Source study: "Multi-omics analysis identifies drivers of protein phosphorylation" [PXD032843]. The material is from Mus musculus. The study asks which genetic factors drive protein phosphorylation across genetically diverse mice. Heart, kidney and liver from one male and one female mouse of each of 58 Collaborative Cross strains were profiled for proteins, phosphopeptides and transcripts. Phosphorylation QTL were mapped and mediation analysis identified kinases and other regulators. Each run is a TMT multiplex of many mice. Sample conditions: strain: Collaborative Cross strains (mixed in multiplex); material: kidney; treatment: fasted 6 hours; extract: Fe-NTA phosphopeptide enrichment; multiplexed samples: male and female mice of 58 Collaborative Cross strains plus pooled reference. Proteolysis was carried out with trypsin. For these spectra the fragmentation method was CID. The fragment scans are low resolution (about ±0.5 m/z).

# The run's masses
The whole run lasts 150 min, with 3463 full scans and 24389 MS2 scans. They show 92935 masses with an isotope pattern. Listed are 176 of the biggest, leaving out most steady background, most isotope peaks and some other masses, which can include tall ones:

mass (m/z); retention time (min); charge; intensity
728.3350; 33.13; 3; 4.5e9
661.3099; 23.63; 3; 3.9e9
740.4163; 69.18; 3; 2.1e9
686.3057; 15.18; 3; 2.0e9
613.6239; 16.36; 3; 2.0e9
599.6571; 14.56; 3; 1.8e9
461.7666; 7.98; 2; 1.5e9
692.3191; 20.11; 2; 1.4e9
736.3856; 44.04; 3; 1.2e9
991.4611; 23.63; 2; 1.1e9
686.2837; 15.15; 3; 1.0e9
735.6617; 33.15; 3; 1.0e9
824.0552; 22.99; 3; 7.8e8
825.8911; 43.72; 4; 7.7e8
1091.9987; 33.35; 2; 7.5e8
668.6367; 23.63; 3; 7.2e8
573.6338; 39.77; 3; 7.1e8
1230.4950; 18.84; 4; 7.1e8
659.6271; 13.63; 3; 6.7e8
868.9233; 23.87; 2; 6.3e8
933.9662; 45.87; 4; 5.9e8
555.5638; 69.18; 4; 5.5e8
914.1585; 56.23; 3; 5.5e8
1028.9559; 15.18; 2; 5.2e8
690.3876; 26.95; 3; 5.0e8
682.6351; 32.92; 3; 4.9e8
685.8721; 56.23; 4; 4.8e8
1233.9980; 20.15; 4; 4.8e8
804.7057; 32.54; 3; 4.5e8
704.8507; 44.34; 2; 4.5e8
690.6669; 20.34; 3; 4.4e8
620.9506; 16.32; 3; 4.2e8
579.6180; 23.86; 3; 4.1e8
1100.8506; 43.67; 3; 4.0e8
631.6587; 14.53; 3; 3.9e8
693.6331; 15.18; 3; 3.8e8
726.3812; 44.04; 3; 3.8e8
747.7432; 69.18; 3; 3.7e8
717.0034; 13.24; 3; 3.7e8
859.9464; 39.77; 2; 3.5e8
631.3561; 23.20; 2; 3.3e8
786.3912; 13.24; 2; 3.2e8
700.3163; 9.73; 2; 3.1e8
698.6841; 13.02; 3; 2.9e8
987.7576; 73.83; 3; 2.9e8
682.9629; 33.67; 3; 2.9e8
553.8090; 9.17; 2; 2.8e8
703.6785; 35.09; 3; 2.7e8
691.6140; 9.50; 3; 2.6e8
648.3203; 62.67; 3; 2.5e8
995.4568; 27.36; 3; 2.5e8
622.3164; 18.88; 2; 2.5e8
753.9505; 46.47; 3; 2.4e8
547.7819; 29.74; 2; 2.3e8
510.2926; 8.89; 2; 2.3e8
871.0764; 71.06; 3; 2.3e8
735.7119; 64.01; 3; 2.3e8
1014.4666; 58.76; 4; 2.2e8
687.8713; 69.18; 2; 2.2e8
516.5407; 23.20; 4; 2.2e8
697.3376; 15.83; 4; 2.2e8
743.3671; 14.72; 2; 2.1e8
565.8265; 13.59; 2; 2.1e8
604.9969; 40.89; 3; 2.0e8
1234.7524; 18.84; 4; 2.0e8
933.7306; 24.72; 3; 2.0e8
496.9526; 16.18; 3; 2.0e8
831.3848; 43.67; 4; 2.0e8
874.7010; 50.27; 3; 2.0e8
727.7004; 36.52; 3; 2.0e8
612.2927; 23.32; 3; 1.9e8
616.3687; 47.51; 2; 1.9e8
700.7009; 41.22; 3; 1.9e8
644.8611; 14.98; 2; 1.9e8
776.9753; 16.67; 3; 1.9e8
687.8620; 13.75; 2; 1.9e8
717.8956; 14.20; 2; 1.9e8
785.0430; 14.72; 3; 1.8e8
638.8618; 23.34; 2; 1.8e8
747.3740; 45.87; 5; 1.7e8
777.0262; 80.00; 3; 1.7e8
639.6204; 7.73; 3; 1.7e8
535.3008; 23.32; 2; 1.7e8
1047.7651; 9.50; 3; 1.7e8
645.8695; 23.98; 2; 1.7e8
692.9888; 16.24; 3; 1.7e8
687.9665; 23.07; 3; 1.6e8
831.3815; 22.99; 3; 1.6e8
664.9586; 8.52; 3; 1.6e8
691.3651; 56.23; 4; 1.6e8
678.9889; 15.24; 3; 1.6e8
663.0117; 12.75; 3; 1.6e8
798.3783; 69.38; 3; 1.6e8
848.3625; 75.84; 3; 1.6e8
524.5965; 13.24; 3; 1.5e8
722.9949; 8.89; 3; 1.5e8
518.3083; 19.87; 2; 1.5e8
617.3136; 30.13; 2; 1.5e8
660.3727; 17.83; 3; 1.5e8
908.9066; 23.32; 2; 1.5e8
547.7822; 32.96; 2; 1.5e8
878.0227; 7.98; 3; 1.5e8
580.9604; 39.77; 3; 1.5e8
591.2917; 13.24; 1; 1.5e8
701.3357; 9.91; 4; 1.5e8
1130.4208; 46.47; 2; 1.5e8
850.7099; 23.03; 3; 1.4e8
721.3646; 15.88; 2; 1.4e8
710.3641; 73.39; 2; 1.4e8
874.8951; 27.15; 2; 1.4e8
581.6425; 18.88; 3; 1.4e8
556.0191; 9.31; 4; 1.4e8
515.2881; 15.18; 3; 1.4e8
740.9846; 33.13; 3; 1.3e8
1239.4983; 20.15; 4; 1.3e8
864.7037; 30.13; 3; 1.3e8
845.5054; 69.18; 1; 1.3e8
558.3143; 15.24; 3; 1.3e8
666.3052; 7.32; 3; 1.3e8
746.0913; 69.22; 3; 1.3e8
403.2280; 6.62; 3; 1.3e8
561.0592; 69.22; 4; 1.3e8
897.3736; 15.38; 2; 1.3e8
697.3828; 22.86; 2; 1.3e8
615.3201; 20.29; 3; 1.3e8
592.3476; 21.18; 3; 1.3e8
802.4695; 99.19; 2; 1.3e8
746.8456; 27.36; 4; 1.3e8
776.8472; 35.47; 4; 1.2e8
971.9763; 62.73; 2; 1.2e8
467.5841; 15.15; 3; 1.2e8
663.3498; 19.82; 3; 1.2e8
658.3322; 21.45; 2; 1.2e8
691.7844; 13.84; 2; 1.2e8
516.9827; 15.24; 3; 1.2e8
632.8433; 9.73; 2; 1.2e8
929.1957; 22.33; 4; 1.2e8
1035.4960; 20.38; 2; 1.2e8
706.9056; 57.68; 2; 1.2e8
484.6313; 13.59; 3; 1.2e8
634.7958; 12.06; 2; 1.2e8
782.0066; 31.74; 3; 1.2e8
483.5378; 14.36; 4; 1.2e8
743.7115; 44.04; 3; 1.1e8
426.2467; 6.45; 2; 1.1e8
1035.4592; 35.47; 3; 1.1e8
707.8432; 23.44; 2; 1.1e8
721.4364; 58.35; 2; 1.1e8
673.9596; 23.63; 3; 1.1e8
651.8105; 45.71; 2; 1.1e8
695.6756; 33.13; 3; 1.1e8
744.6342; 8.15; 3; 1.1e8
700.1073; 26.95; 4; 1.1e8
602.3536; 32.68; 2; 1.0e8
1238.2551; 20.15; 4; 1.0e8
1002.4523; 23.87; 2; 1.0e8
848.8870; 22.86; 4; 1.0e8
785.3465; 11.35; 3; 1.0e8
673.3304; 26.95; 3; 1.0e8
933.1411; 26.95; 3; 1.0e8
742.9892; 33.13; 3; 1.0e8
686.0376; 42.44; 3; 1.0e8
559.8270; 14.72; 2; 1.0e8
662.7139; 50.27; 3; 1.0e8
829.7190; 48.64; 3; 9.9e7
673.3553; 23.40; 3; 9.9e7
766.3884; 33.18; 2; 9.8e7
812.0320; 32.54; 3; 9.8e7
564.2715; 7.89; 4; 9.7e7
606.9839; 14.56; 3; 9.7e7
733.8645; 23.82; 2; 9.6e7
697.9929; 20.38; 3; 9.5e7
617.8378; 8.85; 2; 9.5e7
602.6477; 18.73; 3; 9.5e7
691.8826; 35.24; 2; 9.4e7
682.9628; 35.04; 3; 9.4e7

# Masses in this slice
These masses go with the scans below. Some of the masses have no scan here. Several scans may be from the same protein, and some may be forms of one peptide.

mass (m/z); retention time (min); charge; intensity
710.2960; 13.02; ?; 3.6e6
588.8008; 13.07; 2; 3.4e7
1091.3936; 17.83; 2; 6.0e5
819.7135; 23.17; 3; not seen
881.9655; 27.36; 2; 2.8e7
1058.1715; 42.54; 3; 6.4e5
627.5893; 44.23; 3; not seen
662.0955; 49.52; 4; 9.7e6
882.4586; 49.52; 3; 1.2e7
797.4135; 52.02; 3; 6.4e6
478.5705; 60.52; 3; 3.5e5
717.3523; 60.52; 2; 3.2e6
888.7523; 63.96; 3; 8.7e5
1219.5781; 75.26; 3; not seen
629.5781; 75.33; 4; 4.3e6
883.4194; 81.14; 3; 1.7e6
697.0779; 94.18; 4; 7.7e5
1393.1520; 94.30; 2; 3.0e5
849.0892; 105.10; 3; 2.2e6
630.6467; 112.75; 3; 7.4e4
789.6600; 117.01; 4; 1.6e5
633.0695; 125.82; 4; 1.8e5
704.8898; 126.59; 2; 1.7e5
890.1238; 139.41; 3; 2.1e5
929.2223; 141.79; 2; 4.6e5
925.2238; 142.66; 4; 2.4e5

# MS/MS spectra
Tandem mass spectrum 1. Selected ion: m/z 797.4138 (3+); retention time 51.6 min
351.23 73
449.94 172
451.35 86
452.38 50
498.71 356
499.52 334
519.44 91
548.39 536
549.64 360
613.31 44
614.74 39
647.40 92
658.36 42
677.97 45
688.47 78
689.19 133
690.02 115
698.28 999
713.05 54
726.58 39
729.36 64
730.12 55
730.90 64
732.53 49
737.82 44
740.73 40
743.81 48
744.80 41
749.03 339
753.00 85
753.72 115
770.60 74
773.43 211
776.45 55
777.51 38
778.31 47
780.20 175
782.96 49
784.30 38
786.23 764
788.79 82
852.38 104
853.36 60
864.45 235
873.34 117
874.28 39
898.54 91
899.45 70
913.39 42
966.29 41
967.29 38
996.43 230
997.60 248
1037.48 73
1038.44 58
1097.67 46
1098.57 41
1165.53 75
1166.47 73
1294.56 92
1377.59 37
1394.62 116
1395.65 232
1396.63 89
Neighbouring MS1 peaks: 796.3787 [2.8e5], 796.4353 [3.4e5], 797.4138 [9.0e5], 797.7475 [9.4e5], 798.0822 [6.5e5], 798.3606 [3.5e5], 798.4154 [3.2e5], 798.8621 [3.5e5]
Likeliest peptide: (tmtpro)-LLGTPT(ph)EEQWPAMTK(tmtpro) - 30% / (tmtpro)-LLGT(ph)PTEEQWPAMTK(tmtpro) - 25%
Too few site-determining ions to place the modification firmly.
Annotation (top candidate): 451.35: y1; 519.44: y6^2+; 548.39: b7^2+; 613.31: b8^2+; 689.19: b4; 753.72: y10-98^2+; 786.23: b5; 1037.48: y6; 1038.44: y6 M+1; 1165.53: y7; 1294.56: y8

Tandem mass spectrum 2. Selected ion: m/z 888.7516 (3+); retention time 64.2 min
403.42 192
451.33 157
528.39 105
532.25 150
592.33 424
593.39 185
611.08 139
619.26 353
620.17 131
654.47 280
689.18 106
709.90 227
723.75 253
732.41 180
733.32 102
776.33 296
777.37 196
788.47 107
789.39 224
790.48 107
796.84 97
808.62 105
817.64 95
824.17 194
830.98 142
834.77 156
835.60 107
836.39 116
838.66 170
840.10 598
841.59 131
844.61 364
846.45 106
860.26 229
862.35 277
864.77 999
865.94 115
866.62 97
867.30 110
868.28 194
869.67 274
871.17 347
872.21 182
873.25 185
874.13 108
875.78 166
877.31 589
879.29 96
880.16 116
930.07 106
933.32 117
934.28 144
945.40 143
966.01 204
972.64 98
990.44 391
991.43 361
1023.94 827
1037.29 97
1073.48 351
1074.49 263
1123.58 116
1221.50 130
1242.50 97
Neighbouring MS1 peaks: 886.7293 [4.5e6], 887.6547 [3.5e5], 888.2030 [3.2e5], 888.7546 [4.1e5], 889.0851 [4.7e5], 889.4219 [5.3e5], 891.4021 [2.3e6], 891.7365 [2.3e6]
Likeliest peptide: (tmtpro)-SAEPSPTVM(ox)SSS(ph)LGSNLSELDR - 45% / (tmtpro)-SAEPSPTVM(ox)SS(ph)SLGSNLSELDR - 35% / (tmtpro)-SAEPSPTVM(ox)S(ph)SSLGSNLSELDR - 15%
Too few site-determining ions to place the modification firmly.
Annotation (top candidate): 532.25: y4; 592.33: b3; 593.39: b3 M+1; 619.26: y5; 620.17: y5 M+1; 732.41: y6 or b12-98^2+; 776.33: b5; 817.64: b14-98^2+; 846.45: y7; 866.62: b14^2+; 933.32: y8; 945.40: y17^2+; 990.44: y9; 1023.94: b17^2+; 1073.48: b8; 1074.49: b8 M+1

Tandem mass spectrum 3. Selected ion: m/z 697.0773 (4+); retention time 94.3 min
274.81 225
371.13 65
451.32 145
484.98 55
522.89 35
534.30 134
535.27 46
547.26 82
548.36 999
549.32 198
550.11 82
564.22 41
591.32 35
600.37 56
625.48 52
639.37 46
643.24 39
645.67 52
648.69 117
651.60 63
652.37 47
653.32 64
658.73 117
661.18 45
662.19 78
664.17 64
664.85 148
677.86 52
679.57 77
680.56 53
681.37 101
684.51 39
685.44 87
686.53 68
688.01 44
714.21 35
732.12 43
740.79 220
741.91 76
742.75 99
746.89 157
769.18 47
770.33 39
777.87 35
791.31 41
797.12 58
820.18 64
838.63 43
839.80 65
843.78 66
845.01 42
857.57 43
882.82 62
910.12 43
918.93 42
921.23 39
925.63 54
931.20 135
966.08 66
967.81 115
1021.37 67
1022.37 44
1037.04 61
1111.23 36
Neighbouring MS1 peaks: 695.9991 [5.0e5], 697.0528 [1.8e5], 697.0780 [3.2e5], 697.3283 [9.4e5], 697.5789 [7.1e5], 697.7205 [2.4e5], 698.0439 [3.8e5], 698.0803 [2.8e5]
Likeliest peptide: (ac)-SLQYGAEETPLAGS(ph)YGAADSFPK(tmtpro) - 60% / (ac)-SLQYGAEETPLAGSYGAADS(ph)FPK(tmtpro) - 20% / (ac)-SLQYGAEETPLAGSY(ph)GAADSFPK(tmtpro) - 15%
Too few site-determining ions to place the modification firmly.
Annotation (top candidate): 274.81: y2^2+; 371.13: b3; 451.32: y1; 534.30: b4; 535.27: b4 M+1; 548.36: y2; 549.32: y2 M+1; 591.32: b5; 662.19: b6; 664.85: y10-98^2+; 742.75: y11^2+; 777.87: y12^2+; 791.31: b7; 1021.37: b9; 1022.37: b9 M+1

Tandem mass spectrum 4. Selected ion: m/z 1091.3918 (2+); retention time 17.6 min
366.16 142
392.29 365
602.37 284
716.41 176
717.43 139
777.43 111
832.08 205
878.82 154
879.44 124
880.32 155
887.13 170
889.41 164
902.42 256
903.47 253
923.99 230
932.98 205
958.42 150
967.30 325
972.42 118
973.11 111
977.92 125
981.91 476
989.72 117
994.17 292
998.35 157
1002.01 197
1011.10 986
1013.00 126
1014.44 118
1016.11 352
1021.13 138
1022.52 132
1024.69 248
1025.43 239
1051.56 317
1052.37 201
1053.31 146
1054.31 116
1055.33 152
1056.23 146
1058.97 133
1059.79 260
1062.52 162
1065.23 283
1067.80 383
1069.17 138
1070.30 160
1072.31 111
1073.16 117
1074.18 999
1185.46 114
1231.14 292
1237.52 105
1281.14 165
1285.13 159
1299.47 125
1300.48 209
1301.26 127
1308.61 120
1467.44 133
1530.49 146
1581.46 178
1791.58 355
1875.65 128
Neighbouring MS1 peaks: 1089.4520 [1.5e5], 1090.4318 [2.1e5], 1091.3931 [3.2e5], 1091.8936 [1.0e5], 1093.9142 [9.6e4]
Likeliest peptide: (tmtpro)-SPLNDAS(ph)DDDDDDDSSD - 70% / (tmtpro)-SPLNDASDDDDDDDS(ph)SD - 10% / (tmtpro)-SPLNDASDDDDDDDSS(ph)D - 10%
Too few site-determining ions to place the modification firmly.
Annotation (top candidate): 392.29: b1; 602.37: b3; 716.41: b4; 902.42: b6; 998.35: y9; 1051.56: b7-18; 1299.47: b9

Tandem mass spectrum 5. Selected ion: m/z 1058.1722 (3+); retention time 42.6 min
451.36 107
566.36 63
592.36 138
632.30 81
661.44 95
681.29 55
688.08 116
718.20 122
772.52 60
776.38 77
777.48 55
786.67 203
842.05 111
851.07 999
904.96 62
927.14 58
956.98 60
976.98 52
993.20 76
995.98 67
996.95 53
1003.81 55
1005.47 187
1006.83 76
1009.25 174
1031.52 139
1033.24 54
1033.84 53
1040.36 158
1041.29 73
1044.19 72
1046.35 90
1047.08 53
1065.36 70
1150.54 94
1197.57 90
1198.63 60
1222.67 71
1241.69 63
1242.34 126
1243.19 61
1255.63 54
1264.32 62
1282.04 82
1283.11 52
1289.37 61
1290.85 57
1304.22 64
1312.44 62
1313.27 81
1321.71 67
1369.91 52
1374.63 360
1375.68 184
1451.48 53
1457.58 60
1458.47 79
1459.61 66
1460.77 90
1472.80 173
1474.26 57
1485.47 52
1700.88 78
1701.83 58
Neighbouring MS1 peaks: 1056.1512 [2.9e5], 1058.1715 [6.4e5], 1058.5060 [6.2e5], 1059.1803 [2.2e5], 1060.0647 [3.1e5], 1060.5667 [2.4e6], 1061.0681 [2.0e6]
Likeliest peptide: (tmtpro)-TGEPSPPHDVLHEPPDT(ph)VSDDDK(tmtpro) - 55% / (tmtpro)-TGEPSPPHDVLHEPPDTVS(ph)DDDK(tmtpro) - 40%
Too few site-determining ions to place the modification firmly.
Annotation (top candidate): 451.36: y1; 566.36: y2; 592.36: b3; 661.44: b10^2+ or a4; 681.29: y3; 688.08: y10-98^2+; 718.20: b11^2+; 776.38: b5; 786.67: b12^2+; 842.05: b13-18^2+; 851.07: b13^2+; 927.14: y14-98^2+; 1005.47: b16^2+; 1047.08: b17-98^2+; 1150.54: y17^2+; 1197.57: b20-98^2+; 1222.67: b9; 1242.34: y20-98^2+ or y19^2+; 1282.04: y20-18^2+; 1304.22: b21^2+; 1321.71: b10; 1374.63: y10-98; 1472.80: y10; 1700.88: b13; 1701.83: b13 M+1

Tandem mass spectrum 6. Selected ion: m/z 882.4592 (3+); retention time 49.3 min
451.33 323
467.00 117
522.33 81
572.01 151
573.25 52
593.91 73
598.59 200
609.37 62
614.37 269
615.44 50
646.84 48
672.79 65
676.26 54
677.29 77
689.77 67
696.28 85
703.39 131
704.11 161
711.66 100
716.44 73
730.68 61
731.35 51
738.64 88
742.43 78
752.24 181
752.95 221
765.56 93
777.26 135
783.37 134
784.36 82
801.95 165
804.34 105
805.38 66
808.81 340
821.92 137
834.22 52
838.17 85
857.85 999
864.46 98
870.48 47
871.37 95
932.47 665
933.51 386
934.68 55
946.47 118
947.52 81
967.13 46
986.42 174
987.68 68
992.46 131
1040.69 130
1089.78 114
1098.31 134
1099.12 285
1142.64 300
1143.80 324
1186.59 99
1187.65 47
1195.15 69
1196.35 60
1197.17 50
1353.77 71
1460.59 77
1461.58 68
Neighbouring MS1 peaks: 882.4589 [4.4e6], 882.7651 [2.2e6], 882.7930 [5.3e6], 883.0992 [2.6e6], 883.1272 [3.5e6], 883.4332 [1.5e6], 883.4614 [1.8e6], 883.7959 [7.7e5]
Likeliest peptide: (tmtpro)-YAHQQPPS(ph)PLPVYSSSAK(tmtpro) - 99%
Annotation: 451.33: y1; 467.00: b5^2+; 522.33: y2; 572.01: y8^2+; 598.59: b8-98^2+; 609.37: y3; 646.84: b9-98^2+; 676.26: b3; 696.28: y4 or b9^2+; 703.39: b10-98^2+ or y16^3+; 711.66: y11-98^2+; 783.37: y5; 784.36: y5 M+1; 804.34: b4; 805.38: b4 M+1; 808.81: y12^2+; 857.85: y13^2+; 932.47: b5; 933.51: b5 M+1; 946.47: y6; 947.52: y6 M+1; 1040.69: y17-98^2+; 1089.78: y17^2+; 1098.31: b17^2+; 1142.64: y8

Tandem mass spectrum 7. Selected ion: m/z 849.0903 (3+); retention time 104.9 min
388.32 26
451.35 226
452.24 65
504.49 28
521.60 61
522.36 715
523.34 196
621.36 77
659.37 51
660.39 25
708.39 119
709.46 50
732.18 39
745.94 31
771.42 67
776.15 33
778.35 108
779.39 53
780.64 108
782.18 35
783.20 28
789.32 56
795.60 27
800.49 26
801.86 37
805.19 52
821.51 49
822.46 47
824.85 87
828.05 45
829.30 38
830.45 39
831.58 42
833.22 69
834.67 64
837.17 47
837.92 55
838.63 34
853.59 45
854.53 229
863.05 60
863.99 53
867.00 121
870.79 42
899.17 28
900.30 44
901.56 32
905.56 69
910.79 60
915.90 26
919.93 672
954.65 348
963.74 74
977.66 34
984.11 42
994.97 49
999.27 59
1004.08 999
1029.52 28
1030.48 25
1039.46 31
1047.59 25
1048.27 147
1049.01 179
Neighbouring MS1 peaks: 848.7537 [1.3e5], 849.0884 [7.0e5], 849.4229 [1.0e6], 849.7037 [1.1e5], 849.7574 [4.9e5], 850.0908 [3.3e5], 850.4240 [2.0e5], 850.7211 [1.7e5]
Likeliest peptide: (tmtpro)-S(ph)WIEEQEM(ox)GSFLSVAK(tmtpro) - 95%
Annotation: 451.35: y1; 452.24: y1 M+1; 522.36: y2; 523.34: y2 M+1; 708.39: y4; 709.46: y4 M+1; 771.42: b3; 821.51: y5; 1029.52: b5; 1048.27: b15^2+

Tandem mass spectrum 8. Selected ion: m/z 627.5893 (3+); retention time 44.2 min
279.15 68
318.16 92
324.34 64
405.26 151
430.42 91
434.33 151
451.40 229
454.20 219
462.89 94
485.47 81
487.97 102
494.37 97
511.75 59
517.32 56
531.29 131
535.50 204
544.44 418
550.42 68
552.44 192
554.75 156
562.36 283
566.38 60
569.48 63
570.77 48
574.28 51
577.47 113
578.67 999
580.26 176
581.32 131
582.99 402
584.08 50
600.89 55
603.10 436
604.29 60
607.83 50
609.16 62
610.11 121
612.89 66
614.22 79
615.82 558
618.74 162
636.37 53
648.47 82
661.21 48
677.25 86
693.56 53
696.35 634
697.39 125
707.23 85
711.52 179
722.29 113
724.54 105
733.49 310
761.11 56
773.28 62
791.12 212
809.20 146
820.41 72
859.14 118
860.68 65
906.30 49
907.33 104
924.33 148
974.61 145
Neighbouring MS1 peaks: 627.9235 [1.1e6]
Likeliest peptide: (tmtpro)-EFDYDSPHGLDS(ph)D - 99%
Annotation: 318.16: y3-98; 405.26: y8-98^2+; 434.33: b1; 454.20: y8^2+; 462.89: y9-98^2+; 511.75: y9^2+; 531.29: b6^2+; 544.44: y10-98^2+; 570.77: b7-18^2+; 580.26: b7^2+; 648.47: b8^2+; 677.25: b9^2+; 696.35: b3; 697.39: b3 M+1; 722.29: y7-98; 724.54: y12^2+ or b10-18^2+; 733.49: b10^2+; 791.12: b11^2+; 820.41: y7; 907.33: y8; 924.33: y9-98; 974.61: b5

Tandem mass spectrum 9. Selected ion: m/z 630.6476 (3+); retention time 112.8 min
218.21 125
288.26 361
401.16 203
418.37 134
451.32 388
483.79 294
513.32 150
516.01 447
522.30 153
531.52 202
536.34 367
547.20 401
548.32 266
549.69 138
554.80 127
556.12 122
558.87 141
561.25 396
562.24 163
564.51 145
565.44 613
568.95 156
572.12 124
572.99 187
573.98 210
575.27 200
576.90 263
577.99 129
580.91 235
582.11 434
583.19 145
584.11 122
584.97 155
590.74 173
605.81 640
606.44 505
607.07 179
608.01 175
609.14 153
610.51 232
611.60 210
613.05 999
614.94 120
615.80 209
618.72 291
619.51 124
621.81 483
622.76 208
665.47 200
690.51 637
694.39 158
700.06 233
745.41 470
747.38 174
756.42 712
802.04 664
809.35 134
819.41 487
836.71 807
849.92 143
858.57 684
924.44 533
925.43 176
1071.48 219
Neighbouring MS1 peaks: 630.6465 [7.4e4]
Likeliest peptide: (tmtpro)-IEFDDFEEC(cam)LLR - 99%
Annotation: 288.26: y2; 401.16: y3; 418.37: b1; 483.79: y7^2+; 536.34: b6^2+; 547.20: b2; 561.25: y4; 562.24: y4 M+1; 665.47: b8^2+; 690.51: y5; 694.39: b3; 745.41: b9^2+; 802.04: b10^2+; 809.35: b4; 819.41: y6; 858.57: b11^2+; 924.44: b5; 925.43: b5 M+1; 1071.48: b6

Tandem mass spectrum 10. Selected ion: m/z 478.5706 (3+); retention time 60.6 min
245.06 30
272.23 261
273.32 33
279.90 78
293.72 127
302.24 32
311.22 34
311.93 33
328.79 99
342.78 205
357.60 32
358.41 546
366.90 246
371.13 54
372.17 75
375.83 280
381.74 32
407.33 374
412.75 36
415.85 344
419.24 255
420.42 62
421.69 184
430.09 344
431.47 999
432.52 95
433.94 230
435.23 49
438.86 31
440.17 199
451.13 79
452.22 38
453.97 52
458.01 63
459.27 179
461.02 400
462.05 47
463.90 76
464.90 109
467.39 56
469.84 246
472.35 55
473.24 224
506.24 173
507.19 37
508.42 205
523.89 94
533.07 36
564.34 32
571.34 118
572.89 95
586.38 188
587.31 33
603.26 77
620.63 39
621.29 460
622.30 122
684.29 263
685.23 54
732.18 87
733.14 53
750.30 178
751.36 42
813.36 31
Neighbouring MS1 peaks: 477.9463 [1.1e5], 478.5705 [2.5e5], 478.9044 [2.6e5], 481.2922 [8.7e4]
Likeliest peptide: (tmtpro)-S(ph)VLEDSFPR - 99%
Annotation: 272.23: y2; 311.22: y5^2+; 358.41: b4-98^2+; 375.83: y6^2+; 407.33: b4^2+; 415.85: b5-98^2+; 419.24: y3; 420.42: y3 M+1; 459.27: b6-98^2+; 464.90: b5^2+; 506.24: y4; 507.19: y4 M+1; 508.42: b6^2+; 571.34: b2; 572.89: b7-18^2+; 586.38: b3-98; 587.31: b3-98 M+1; 603.26: y5-18; 621.29: y5; 622.30: y5 M+1; 684.29: b3; 685.23: b3 M+1; 750.30: y6; 751.36: y6 M+1; 813.36: b4

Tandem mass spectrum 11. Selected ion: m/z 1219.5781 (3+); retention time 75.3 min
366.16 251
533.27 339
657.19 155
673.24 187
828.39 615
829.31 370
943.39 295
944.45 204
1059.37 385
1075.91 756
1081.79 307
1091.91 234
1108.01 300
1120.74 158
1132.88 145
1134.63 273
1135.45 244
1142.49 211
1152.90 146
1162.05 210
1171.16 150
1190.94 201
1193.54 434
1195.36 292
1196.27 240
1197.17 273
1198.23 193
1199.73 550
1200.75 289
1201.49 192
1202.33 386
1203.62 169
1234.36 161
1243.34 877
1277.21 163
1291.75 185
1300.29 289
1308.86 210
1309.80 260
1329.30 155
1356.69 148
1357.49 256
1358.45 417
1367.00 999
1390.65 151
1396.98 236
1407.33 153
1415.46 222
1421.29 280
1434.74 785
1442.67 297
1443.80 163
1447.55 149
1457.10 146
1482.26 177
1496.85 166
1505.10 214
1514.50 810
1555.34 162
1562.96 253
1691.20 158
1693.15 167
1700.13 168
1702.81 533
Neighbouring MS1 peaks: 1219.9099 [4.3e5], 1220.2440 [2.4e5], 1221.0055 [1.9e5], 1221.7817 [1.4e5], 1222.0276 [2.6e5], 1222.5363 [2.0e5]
Likeliest peptide: (tmtpro)-LDGETAS(ph)DSESRAETAPLPTSVDDTPEVLNR - 30% / (tmtpro)-LDGET(ph)ASDSESRAETAPLPTSVDDTPEVLNR - 15% / (tmtpro)-LDGETASDSESRAET(ph)APLPTSVDDTPEVLNR - 15% / (tmtpro)-LDGETASDS(ph)ESRAETAPLPTSVDDTPEVLNR - 15%
Too few site-determining ions to place the modification firmly.
Annotation (top candidate): 533.27: b2; 673.24: y12^2+; 828.39: y7; 829.31: y7 M+1; 943.39: y8; 944.45: y8 M+1; 1059.37: b18-98^2+; 1108.01: b18^2+; 1134.63: y21^2+; 1201.49: b21-98^2+; 1300.29: y24^2+ or b22^2+; 1308.86: b23-98^2+; 1357.49: b23^2+; 1415.46: b24^2+; 1442.67: y13; 1443.80: y13 M+1; 1505.10: b26-18^2+; 1514.50: b26^2+; 1562.96: y29^2+; 1693.15: b30-98^2+

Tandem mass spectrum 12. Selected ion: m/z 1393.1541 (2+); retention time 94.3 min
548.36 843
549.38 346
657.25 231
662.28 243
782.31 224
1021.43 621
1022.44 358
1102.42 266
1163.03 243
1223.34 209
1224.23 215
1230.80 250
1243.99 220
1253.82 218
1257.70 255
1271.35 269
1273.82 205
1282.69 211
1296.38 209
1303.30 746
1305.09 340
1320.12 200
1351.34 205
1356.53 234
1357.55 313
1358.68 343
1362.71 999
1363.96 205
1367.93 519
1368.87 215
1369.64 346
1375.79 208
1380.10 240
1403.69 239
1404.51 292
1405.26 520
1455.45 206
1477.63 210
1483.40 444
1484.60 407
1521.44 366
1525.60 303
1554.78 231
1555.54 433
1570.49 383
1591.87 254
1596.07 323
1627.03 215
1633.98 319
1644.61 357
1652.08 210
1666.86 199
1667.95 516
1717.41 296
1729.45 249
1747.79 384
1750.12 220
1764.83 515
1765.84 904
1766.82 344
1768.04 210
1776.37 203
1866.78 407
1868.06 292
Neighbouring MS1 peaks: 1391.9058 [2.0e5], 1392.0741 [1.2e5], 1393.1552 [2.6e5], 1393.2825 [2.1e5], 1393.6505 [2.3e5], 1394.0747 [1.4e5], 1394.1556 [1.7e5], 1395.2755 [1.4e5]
Likeliest peptide: (ac)-SLQYGAEETPLAGS(ph)YGAADSFPK(tmtpro) - 75% / (ac)-SLQYGAEETPLAGSYGAADS(ph)FPK(tmtpro) - 15%
Too few site-determining ions to place the modification firmly.
Annotation (top candidate): 548.36: y2; 549.38: y2 M+1; 662.28: b6; 782.31: y4; 1021.43: b9; 1022.44: b9 M+1; 1223.34: y21-98^2+; 1554.78: y12; 1666.86: y14-98; 1667.95: y13; 1764.83: y14

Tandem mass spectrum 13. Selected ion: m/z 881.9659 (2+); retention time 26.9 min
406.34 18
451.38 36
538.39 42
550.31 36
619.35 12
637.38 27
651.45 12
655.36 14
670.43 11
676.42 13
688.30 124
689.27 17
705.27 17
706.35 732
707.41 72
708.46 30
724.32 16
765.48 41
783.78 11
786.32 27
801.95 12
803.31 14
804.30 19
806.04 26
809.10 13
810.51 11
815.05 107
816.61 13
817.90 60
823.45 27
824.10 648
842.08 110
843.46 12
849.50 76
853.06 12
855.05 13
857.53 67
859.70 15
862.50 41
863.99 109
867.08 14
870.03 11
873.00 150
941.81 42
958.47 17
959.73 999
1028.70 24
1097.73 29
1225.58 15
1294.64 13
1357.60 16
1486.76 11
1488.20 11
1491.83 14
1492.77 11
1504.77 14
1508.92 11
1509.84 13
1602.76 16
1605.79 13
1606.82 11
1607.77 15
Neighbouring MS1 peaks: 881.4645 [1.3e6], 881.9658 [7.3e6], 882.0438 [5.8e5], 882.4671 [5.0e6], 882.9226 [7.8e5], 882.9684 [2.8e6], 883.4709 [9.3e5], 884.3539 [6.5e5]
Likeliest peptide: (tmtpro)-TGSSS(ph)PPGGLSK(tmtpro) - 98%
Annotation: 451.38: y1; 538.39: y2; 550.31: b3; 637.38: b4; 651.45: y3; 706.35: b5-98; 707.41: b5-98 M+1; 708.46: y4; 765.48: y5; 786.32: b5-18; 862.50: y6; 873.00: precursor-18^2+; 959.73: y7; 1028.70: y8-98

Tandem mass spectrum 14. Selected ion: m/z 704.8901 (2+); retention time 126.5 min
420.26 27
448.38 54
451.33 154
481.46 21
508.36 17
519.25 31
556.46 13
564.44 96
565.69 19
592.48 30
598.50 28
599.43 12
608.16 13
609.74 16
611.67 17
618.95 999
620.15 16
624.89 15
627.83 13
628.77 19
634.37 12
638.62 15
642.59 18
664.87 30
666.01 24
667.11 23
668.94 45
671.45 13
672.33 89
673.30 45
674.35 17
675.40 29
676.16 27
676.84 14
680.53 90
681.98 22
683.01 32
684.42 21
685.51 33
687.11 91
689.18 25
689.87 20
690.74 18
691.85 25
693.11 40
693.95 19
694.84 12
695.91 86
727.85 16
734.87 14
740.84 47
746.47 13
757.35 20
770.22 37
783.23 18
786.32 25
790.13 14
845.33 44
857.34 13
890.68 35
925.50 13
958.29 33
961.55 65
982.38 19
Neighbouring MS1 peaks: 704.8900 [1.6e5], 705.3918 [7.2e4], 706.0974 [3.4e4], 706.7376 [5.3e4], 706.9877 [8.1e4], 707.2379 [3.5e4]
Likeliest peptide: not identified

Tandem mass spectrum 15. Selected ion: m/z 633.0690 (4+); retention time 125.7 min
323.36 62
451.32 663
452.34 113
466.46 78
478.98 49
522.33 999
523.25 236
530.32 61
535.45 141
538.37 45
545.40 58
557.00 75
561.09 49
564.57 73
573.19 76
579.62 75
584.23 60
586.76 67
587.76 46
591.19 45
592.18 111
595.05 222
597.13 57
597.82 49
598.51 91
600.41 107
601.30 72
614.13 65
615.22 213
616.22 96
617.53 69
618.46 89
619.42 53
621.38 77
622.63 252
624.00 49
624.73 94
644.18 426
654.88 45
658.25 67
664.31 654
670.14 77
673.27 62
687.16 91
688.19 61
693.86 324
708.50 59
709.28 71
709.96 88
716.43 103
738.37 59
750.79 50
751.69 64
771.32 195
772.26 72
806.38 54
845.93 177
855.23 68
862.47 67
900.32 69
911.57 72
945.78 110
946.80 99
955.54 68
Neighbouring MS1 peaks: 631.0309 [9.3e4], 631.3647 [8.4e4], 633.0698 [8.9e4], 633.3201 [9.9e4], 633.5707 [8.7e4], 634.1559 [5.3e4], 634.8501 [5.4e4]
Against scan 7, the neutral mass is about 16.00 Da lighter. Shared peaks include that scan's b3, y1, y2 and y4.
Likeliest peptide: (tmtpro)-S(ph)WIEEQEMGSFLSVAK(tmtpro) - 99%
Annotation: 451.32: y1; 452.34: y1 M+1; 522.33: y2; 523.25: y2 M+1; 557.00: y8^2+; 621.38: y3; 622.63: y9^2+; 658.25: b2; 687.16: y10^2+; 708.50: y4; 771.32: b3; 772.26: b3 M+1; 845.93: b11-18^2+; 900.32: b4

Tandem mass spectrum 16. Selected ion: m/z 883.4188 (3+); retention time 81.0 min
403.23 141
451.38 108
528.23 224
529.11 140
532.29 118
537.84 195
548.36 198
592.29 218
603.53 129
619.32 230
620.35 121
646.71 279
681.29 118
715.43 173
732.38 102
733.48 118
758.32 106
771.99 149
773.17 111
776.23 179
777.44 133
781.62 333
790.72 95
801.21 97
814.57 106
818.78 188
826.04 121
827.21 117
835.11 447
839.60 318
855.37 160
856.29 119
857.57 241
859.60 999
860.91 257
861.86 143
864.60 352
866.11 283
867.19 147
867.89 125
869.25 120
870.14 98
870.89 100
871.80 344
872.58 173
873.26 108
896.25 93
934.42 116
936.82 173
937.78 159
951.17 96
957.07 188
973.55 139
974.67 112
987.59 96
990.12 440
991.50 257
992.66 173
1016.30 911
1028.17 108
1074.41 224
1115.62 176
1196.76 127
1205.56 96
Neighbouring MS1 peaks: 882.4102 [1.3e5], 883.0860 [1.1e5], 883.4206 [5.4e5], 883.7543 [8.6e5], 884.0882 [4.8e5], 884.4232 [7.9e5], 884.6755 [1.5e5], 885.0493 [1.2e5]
Likeliest peptide: (tmtpro)-SAEPSPTVMSS(ph)SLGSNLSELDR - 30% / (tmtpro)-SAEPSPTVMS(ph)SSLGSNLSELDR - 25% / (tmtpro)-SAEPSPTVMSSS(ph)LGSNLSELDR - 15% / (tmtpro)-SAEPSPTVMSSSLGS(ph)NLSELDR - 10%
Too few site-determining ions to place the modification firmly.
Annotation (top candidate): 403.23: y3; 532.29: y4; 592.29: b3; 619.32: y5; 620.35: y5 M+1; 732.38: y6; 758.32: b5-18; 776.23: b5; 839.60: y16-98^2+; 855.37: b6-18; 873.26: b6; 936.82: y17^2+; 990.12: y9; 1074.41: b19-98^2+

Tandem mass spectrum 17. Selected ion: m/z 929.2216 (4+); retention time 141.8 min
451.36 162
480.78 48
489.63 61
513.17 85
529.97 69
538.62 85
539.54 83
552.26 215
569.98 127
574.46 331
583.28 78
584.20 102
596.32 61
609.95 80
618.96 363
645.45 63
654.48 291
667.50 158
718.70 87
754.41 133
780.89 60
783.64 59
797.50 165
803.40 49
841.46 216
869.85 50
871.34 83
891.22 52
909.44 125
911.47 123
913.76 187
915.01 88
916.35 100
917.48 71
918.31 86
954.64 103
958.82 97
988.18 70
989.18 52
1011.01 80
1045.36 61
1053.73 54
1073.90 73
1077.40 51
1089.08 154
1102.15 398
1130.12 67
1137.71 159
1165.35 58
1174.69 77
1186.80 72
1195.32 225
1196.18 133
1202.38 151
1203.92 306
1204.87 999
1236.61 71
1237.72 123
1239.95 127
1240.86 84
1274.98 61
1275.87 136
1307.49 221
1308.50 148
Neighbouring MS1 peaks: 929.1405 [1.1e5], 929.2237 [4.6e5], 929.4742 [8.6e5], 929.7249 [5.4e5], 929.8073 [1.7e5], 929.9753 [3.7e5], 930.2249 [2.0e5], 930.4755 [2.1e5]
Likeliest peptide: (tmtpro)-SM(ox)S(ph)ETGTAAAPGVSSELLSVAAQTLLSSDTK(tmtpro) - 40% / (tmtpro)-S(ph)M(ox)SETGTAAAPGVSSELLSVAAQTLLSSDTK(tmtpro) - 25% / (tmtpro)-SM(ox)SET(ph)GTAAAPGVSSELLSVAAQTLLSSDTK(tmtpro) - 10% / (tmtpro)-SM(ox)SETGT(ph)AAAPGVSSELLSVAAQTLLSSDTK(tmtpro) - 10%
Too few site-determining ions to place the modification firmly.
Annotation (top candidate): 451.36: y1; 552.26: y2; 618.96: b9^2+; 667.50: y3; 754.41: y4; 841.46: y5; 918.31: b5-18; 954.64: y6; 1089.08: b19^2+; 1195.32: y21-18^2+; 1203.92: y21^2+; 1236.61: b9; 1239.95: y22^2+; 1307.49: b10; 1308.50: b10 M+1

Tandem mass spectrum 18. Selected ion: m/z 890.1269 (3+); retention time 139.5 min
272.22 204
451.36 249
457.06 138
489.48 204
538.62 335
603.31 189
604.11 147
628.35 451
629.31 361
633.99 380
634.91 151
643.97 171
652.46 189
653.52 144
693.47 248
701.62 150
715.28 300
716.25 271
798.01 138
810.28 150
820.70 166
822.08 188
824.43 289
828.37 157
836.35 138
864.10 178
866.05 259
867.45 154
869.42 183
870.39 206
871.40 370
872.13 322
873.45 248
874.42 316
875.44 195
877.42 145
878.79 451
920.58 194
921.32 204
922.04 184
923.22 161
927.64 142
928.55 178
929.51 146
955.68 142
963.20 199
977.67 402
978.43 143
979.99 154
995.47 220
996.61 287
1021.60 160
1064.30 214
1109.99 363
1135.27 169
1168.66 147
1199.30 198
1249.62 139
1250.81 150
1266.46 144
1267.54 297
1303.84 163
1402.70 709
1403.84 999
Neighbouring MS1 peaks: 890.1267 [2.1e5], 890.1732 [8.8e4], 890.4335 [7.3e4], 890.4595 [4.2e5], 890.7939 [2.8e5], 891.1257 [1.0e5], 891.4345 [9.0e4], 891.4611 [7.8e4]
Likeliest peptide: (tmtpro)-TAS(ph)FGNILDVPEIVISGNGQPR - 60% / (tmtpro)-T(ph)ASFGNILDVPEIVISGNGQPR - 40%
Too few site-determining ions to place the modification firmly.
Annotation (top candidate): 272.22: y2; 457.06: y4; 628.35: y6; 633.99: y12^2+; 693.47: b4-98; 701.62: b11-98^2+; 715.28: y7; 828.37: y8; 871.40: b13^2+; 921.32: b14^2+; 927.64: y9; 928.55: b15-98^2+; 977.67: b15^2+; 1135.27: b19^2+; 1199.30: b20^2+; 1402.70: b10

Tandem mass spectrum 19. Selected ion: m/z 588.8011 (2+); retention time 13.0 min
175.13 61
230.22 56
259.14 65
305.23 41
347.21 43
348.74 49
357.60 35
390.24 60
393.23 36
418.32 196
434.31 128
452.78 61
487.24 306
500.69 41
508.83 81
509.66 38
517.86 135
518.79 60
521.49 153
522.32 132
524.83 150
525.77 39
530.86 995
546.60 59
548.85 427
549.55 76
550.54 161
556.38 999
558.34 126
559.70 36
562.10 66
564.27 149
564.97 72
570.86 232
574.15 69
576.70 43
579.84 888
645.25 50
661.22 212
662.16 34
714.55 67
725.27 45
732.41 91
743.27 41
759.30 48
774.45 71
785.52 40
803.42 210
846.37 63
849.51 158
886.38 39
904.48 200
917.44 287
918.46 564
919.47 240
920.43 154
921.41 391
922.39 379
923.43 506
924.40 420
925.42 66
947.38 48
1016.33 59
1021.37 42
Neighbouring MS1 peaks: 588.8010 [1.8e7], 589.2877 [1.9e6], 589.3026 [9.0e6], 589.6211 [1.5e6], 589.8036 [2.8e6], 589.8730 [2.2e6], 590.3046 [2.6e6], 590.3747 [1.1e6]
Likeliest peptide: (tmtpro)-IS(ph)ASSATR - 90% / (tmtpro)-ISAS(ph)SATR - 10%
Too few site-determining ions to place the modification firmly.
Annotation (top candidate): 175.13: y1; 259.14: y2-17; 347.21: y3; 390.24: a1; 418.32: b1; 434.31: y4; 487.24: b2-98; 521.49: y5; 558.34: b3-98; 574.15: y6-18; 579.84: precursor-18^2+; 645.25: b4-98; 661.22: y7-98; 662.16: y7-98 M+1; 725.27: b4-18; 732.41: b5-98; 743.27: b4; 759.30: y7; 803.42: b6-98; 904.48: b7-98

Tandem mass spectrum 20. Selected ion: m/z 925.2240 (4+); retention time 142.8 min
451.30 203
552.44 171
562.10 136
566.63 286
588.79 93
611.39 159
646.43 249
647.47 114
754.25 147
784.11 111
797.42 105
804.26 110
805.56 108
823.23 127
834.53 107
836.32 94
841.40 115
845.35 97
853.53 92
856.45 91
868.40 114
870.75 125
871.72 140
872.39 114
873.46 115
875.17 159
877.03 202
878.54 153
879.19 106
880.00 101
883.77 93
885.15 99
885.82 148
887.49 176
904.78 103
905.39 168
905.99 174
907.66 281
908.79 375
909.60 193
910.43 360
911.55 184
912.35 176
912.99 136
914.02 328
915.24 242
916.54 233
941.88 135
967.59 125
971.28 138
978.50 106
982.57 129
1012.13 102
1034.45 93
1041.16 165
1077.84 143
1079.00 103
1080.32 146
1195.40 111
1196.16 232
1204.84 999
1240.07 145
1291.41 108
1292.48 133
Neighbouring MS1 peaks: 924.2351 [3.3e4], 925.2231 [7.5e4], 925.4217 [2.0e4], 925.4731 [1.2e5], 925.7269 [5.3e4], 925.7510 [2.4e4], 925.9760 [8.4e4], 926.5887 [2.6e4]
Likeliest peptide: (tmtpro)-SMSETGTAAAPGVSSELLSVAAQTLLSS(ph)DTK(tmtpro) - 20% / (tmtpro)-SMSETGTAAAPGVSSELLSVAAQTLLS(ph)SDTK(tmtpro) - 15% / (tmtpro)-SMS(ph)ETGTAAAPGVSSELLSVAAQTLLSSDTK(tmtpro) - 15% / (tmtpro)-S(ph)MSETGTAAAPGVSSELLSVAAQTLLSSDTK(tmtpro) - 10%
Too few site-determining ions to place the modification firmly.
Annotation (top candidate): 451.30: y1; 552.44: y2; 834.53: y4; 1034.45: y6; 1041.16: b19^2+

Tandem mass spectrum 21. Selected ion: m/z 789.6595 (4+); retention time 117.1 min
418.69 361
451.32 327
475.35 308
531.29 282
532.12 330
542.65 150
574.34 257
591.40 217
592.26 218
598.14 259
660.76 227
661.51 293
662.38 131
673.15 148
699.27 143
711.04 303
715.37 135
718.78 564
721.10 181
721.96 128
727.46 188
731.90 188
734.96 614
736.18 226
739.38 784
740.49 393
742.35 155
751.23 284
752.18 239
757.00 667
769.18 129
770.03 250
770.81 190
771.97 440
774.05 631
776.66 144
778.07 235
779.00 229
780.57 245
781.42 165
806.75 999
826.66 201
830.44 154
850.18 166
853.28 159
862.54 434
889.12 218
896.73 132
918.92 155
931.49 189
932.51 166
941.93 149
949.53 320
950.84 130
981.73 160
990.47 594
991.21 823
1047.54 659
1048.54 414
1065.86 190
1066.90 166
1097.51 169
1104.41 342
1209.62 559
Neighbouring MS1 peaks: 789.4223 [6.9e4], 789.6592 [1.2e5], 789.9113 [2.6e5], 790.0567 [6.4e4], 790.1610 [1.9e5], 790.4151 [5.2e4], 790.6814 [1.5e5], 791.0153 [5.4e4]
Likeliest peptide: (tmtpro)-SLSFPILNPALSQSSQPS(ph)PPLPGSHGR - 60% / (tmtpro)-SLSFPILNPALSQSSQPSPPLPGS(ph)HGR - 35%
Too few site-determining ions to place the modification firmly.
Annotation (top candidate): 574.34: b3-18; 591.40: y11^2+; 592.26: b3 or y6-18; 739.38: b4; 740.49: b4 M+1; 742.35: y14^2+; 774.05: y22^3+ or y23-98^3+; 806.75: y15^2+ or y23^3+; 850.18: y16^2+; 931.49: b6-18; 941.93: y18^2+; 949.53: b6; 990.47: y19^2+; 1047.54: y20^2+; 1104.41: y21^2+

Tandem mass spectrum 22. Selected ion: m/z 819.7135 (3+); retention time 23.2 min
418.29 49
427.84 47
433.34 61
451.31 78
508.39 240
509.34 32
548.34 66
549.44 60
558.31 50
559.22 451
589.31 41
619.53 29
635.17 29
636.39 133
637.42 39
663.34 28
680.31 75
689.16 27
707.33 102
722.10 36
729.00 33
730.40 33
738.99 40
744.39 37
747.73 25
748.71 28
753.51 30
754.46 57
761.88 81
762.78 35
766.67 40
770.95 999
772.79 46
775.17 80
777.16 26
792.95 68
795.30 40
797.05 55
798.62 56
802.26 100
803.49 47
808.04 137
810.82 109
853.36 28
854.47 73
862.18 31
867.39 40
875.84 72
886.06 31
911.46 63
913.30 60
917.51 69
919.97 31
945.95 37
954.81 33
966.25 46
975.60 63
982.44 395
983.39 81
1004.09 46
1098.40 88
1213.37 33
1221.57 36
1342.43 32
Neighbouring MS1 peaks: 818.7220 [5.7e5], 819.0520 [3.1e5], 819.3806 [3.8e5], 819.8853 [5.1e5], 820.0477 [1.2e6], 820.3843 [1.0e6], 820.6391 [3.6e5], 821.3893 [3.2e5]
Likeliest peptide: (tmtpro)-QSS(ph)PEGQDEGGFM(ox)AQGK(tmtpro) - 80% / (tmtpro)-QS(ph)SPEGQDEGGFM(ox)AQGK(tmtpro) - 15%
Too few site-determining ions to place the modification firmly.
Annotation (top candidate): 451.31: y1; 508.39: y2; 509.34: y2 M+1; 589.31: b3-98; 636.39: y3; 637.42: y3 M+1; 707.33: y4; 744.39: y11^2+; 753.51: b12-98^2+; 802.26: b12^2+; 854.47: y5; 886.06: y14^2+; 913.30: b5; 1098.40: b7; 1213.37: b8; 1342.43: b9

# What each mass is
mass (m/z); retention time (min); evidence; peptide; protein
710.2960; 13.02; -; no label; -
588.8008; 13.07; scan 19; (tmtpro)-IS(ph)ASSATR (site uncertain); Pxn
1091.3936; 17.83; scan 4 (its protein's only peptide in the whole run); (tmtpro)-SPLNDAS(ph)DDDDDDDSSD (site uncertain); Plekhf2 (rests on one peptide)
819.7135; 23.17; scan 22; (tmtpro)-QSS(ph)PEGQDEGGFM(ox)AQGK(tmtpro) (site uncertain); Pxn
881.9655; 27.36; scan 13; (tmtpro)-TGSSS(ph)PPGGLSK(tmtpro); Pxn
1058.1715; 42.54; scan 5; (tmtpro)-TGEPSPPHDVLHEPPDT(ph)VSDDDK(tmtpro) (site uncertain); Ralbp1
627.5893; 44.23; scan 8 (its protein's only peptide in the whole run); (tmtpro)-EFDYDSPHGLDS(ph)D; Slc7a6os (rests on one peptide)
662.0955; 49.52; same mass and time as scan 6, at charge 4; (tmtpro)-YAHQQPPS(ph)PLPVYSSSAK(tmtpro); Pxn
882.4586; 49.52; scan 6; (tmtpro)-YAHQQPPS(ph)PLPVYSSSAK(tmtpro); Pxn
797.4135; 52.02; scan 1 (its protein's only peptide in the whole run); (tmtpro)-LLGTPT(ph)EEQWPAMTK(tmtpro) (only a guess); Cdk5, if the peptide is right (rests on one peptide)
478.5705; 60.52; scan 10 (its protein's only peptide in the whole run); (tmtpro)-S(ph)VLEDSFPR; Ifnar2 (rests on one peptide)
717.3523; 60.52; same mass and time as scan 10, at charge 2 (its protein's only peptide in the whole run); (tmtpro)-S(ph)VLEDSFPR; Ifnar2 (rests on one peptide)
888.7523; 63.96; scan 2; (tmtpro)-SAEPSPTVM(ox)SSS(ph)LGSNLSELDR (site uncertain); Pxn
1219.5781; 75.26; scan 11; (tmtpro)-LDGETAS(ph)DSESRAETAPLPTSVDDTPEVLNR (only a guess); Cds2, if the peptide is right
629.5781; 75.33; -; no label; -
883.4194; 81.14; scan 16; (tmtpro)-SAEPSPTVMSS(ph)SLGSNLSELDR (only a guess); Pxn, if the peptide is right
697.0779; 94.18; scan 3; (ac)-SLQYGAEETPLAGS(ph)YGAADSFPK(tmtpro) (site uncertain); Rragc
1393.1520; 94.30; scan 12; (ac)-SLQYGAEETPLAGS(ph)YGAADSFPK(tmtpro) (site uncertain); Rragc
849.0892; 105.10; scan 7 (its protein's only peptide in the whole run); (tmtpro)-S(ph)WIEEQEM(ox)GSFLSVAK(tmtpro); Lap3 (rests on one peptide)
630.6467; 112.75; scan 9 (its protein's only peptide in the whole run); (tmtpro)-IEFDDFEEC(cam)LLR; Ndufs5 (rests on one peptide)
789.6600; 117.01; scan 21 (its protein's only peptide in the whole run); (tmtpro)-SLSFPILNPALSQSSQPS(ph)PPLPGSHGR (site uncertain); Rnf214 (rests on one peptide)
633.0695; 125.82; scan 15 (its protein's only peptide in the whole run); (tmtpro)-S(ph)WIEEQEMGSFLSVAK(tmtpro); Lap3 (rests on one peptide)
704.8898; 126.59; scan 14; no label; -
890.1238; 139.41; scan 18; (tmtpro)-TAS(ph)FGNILDVPEIVISGNGQPR (site uncertain); Map3k7
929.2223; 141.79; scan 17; (tmtpro)-SM(ox)S(ph)ETGTAAAPGVSSELLSVAAQTLLSSDTK(tmtpro) (site uncertain); Cic
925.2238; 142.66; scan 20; (tmtpro)-SMSETGTAAAPGVSSELLSVAAQTLLSS(ph)DTK(tmtpro) (only a guess); Cic, if the peptide is right

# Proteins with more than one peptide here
- Scans 2, 6, 13, 19 and 22: 5 peptides of Paxillin (Pxn, Q8VI36). These scans cover residues 76-93, 126-147, 257-264 and 301-329 of its 591 residues. Scan 16 may belong here too.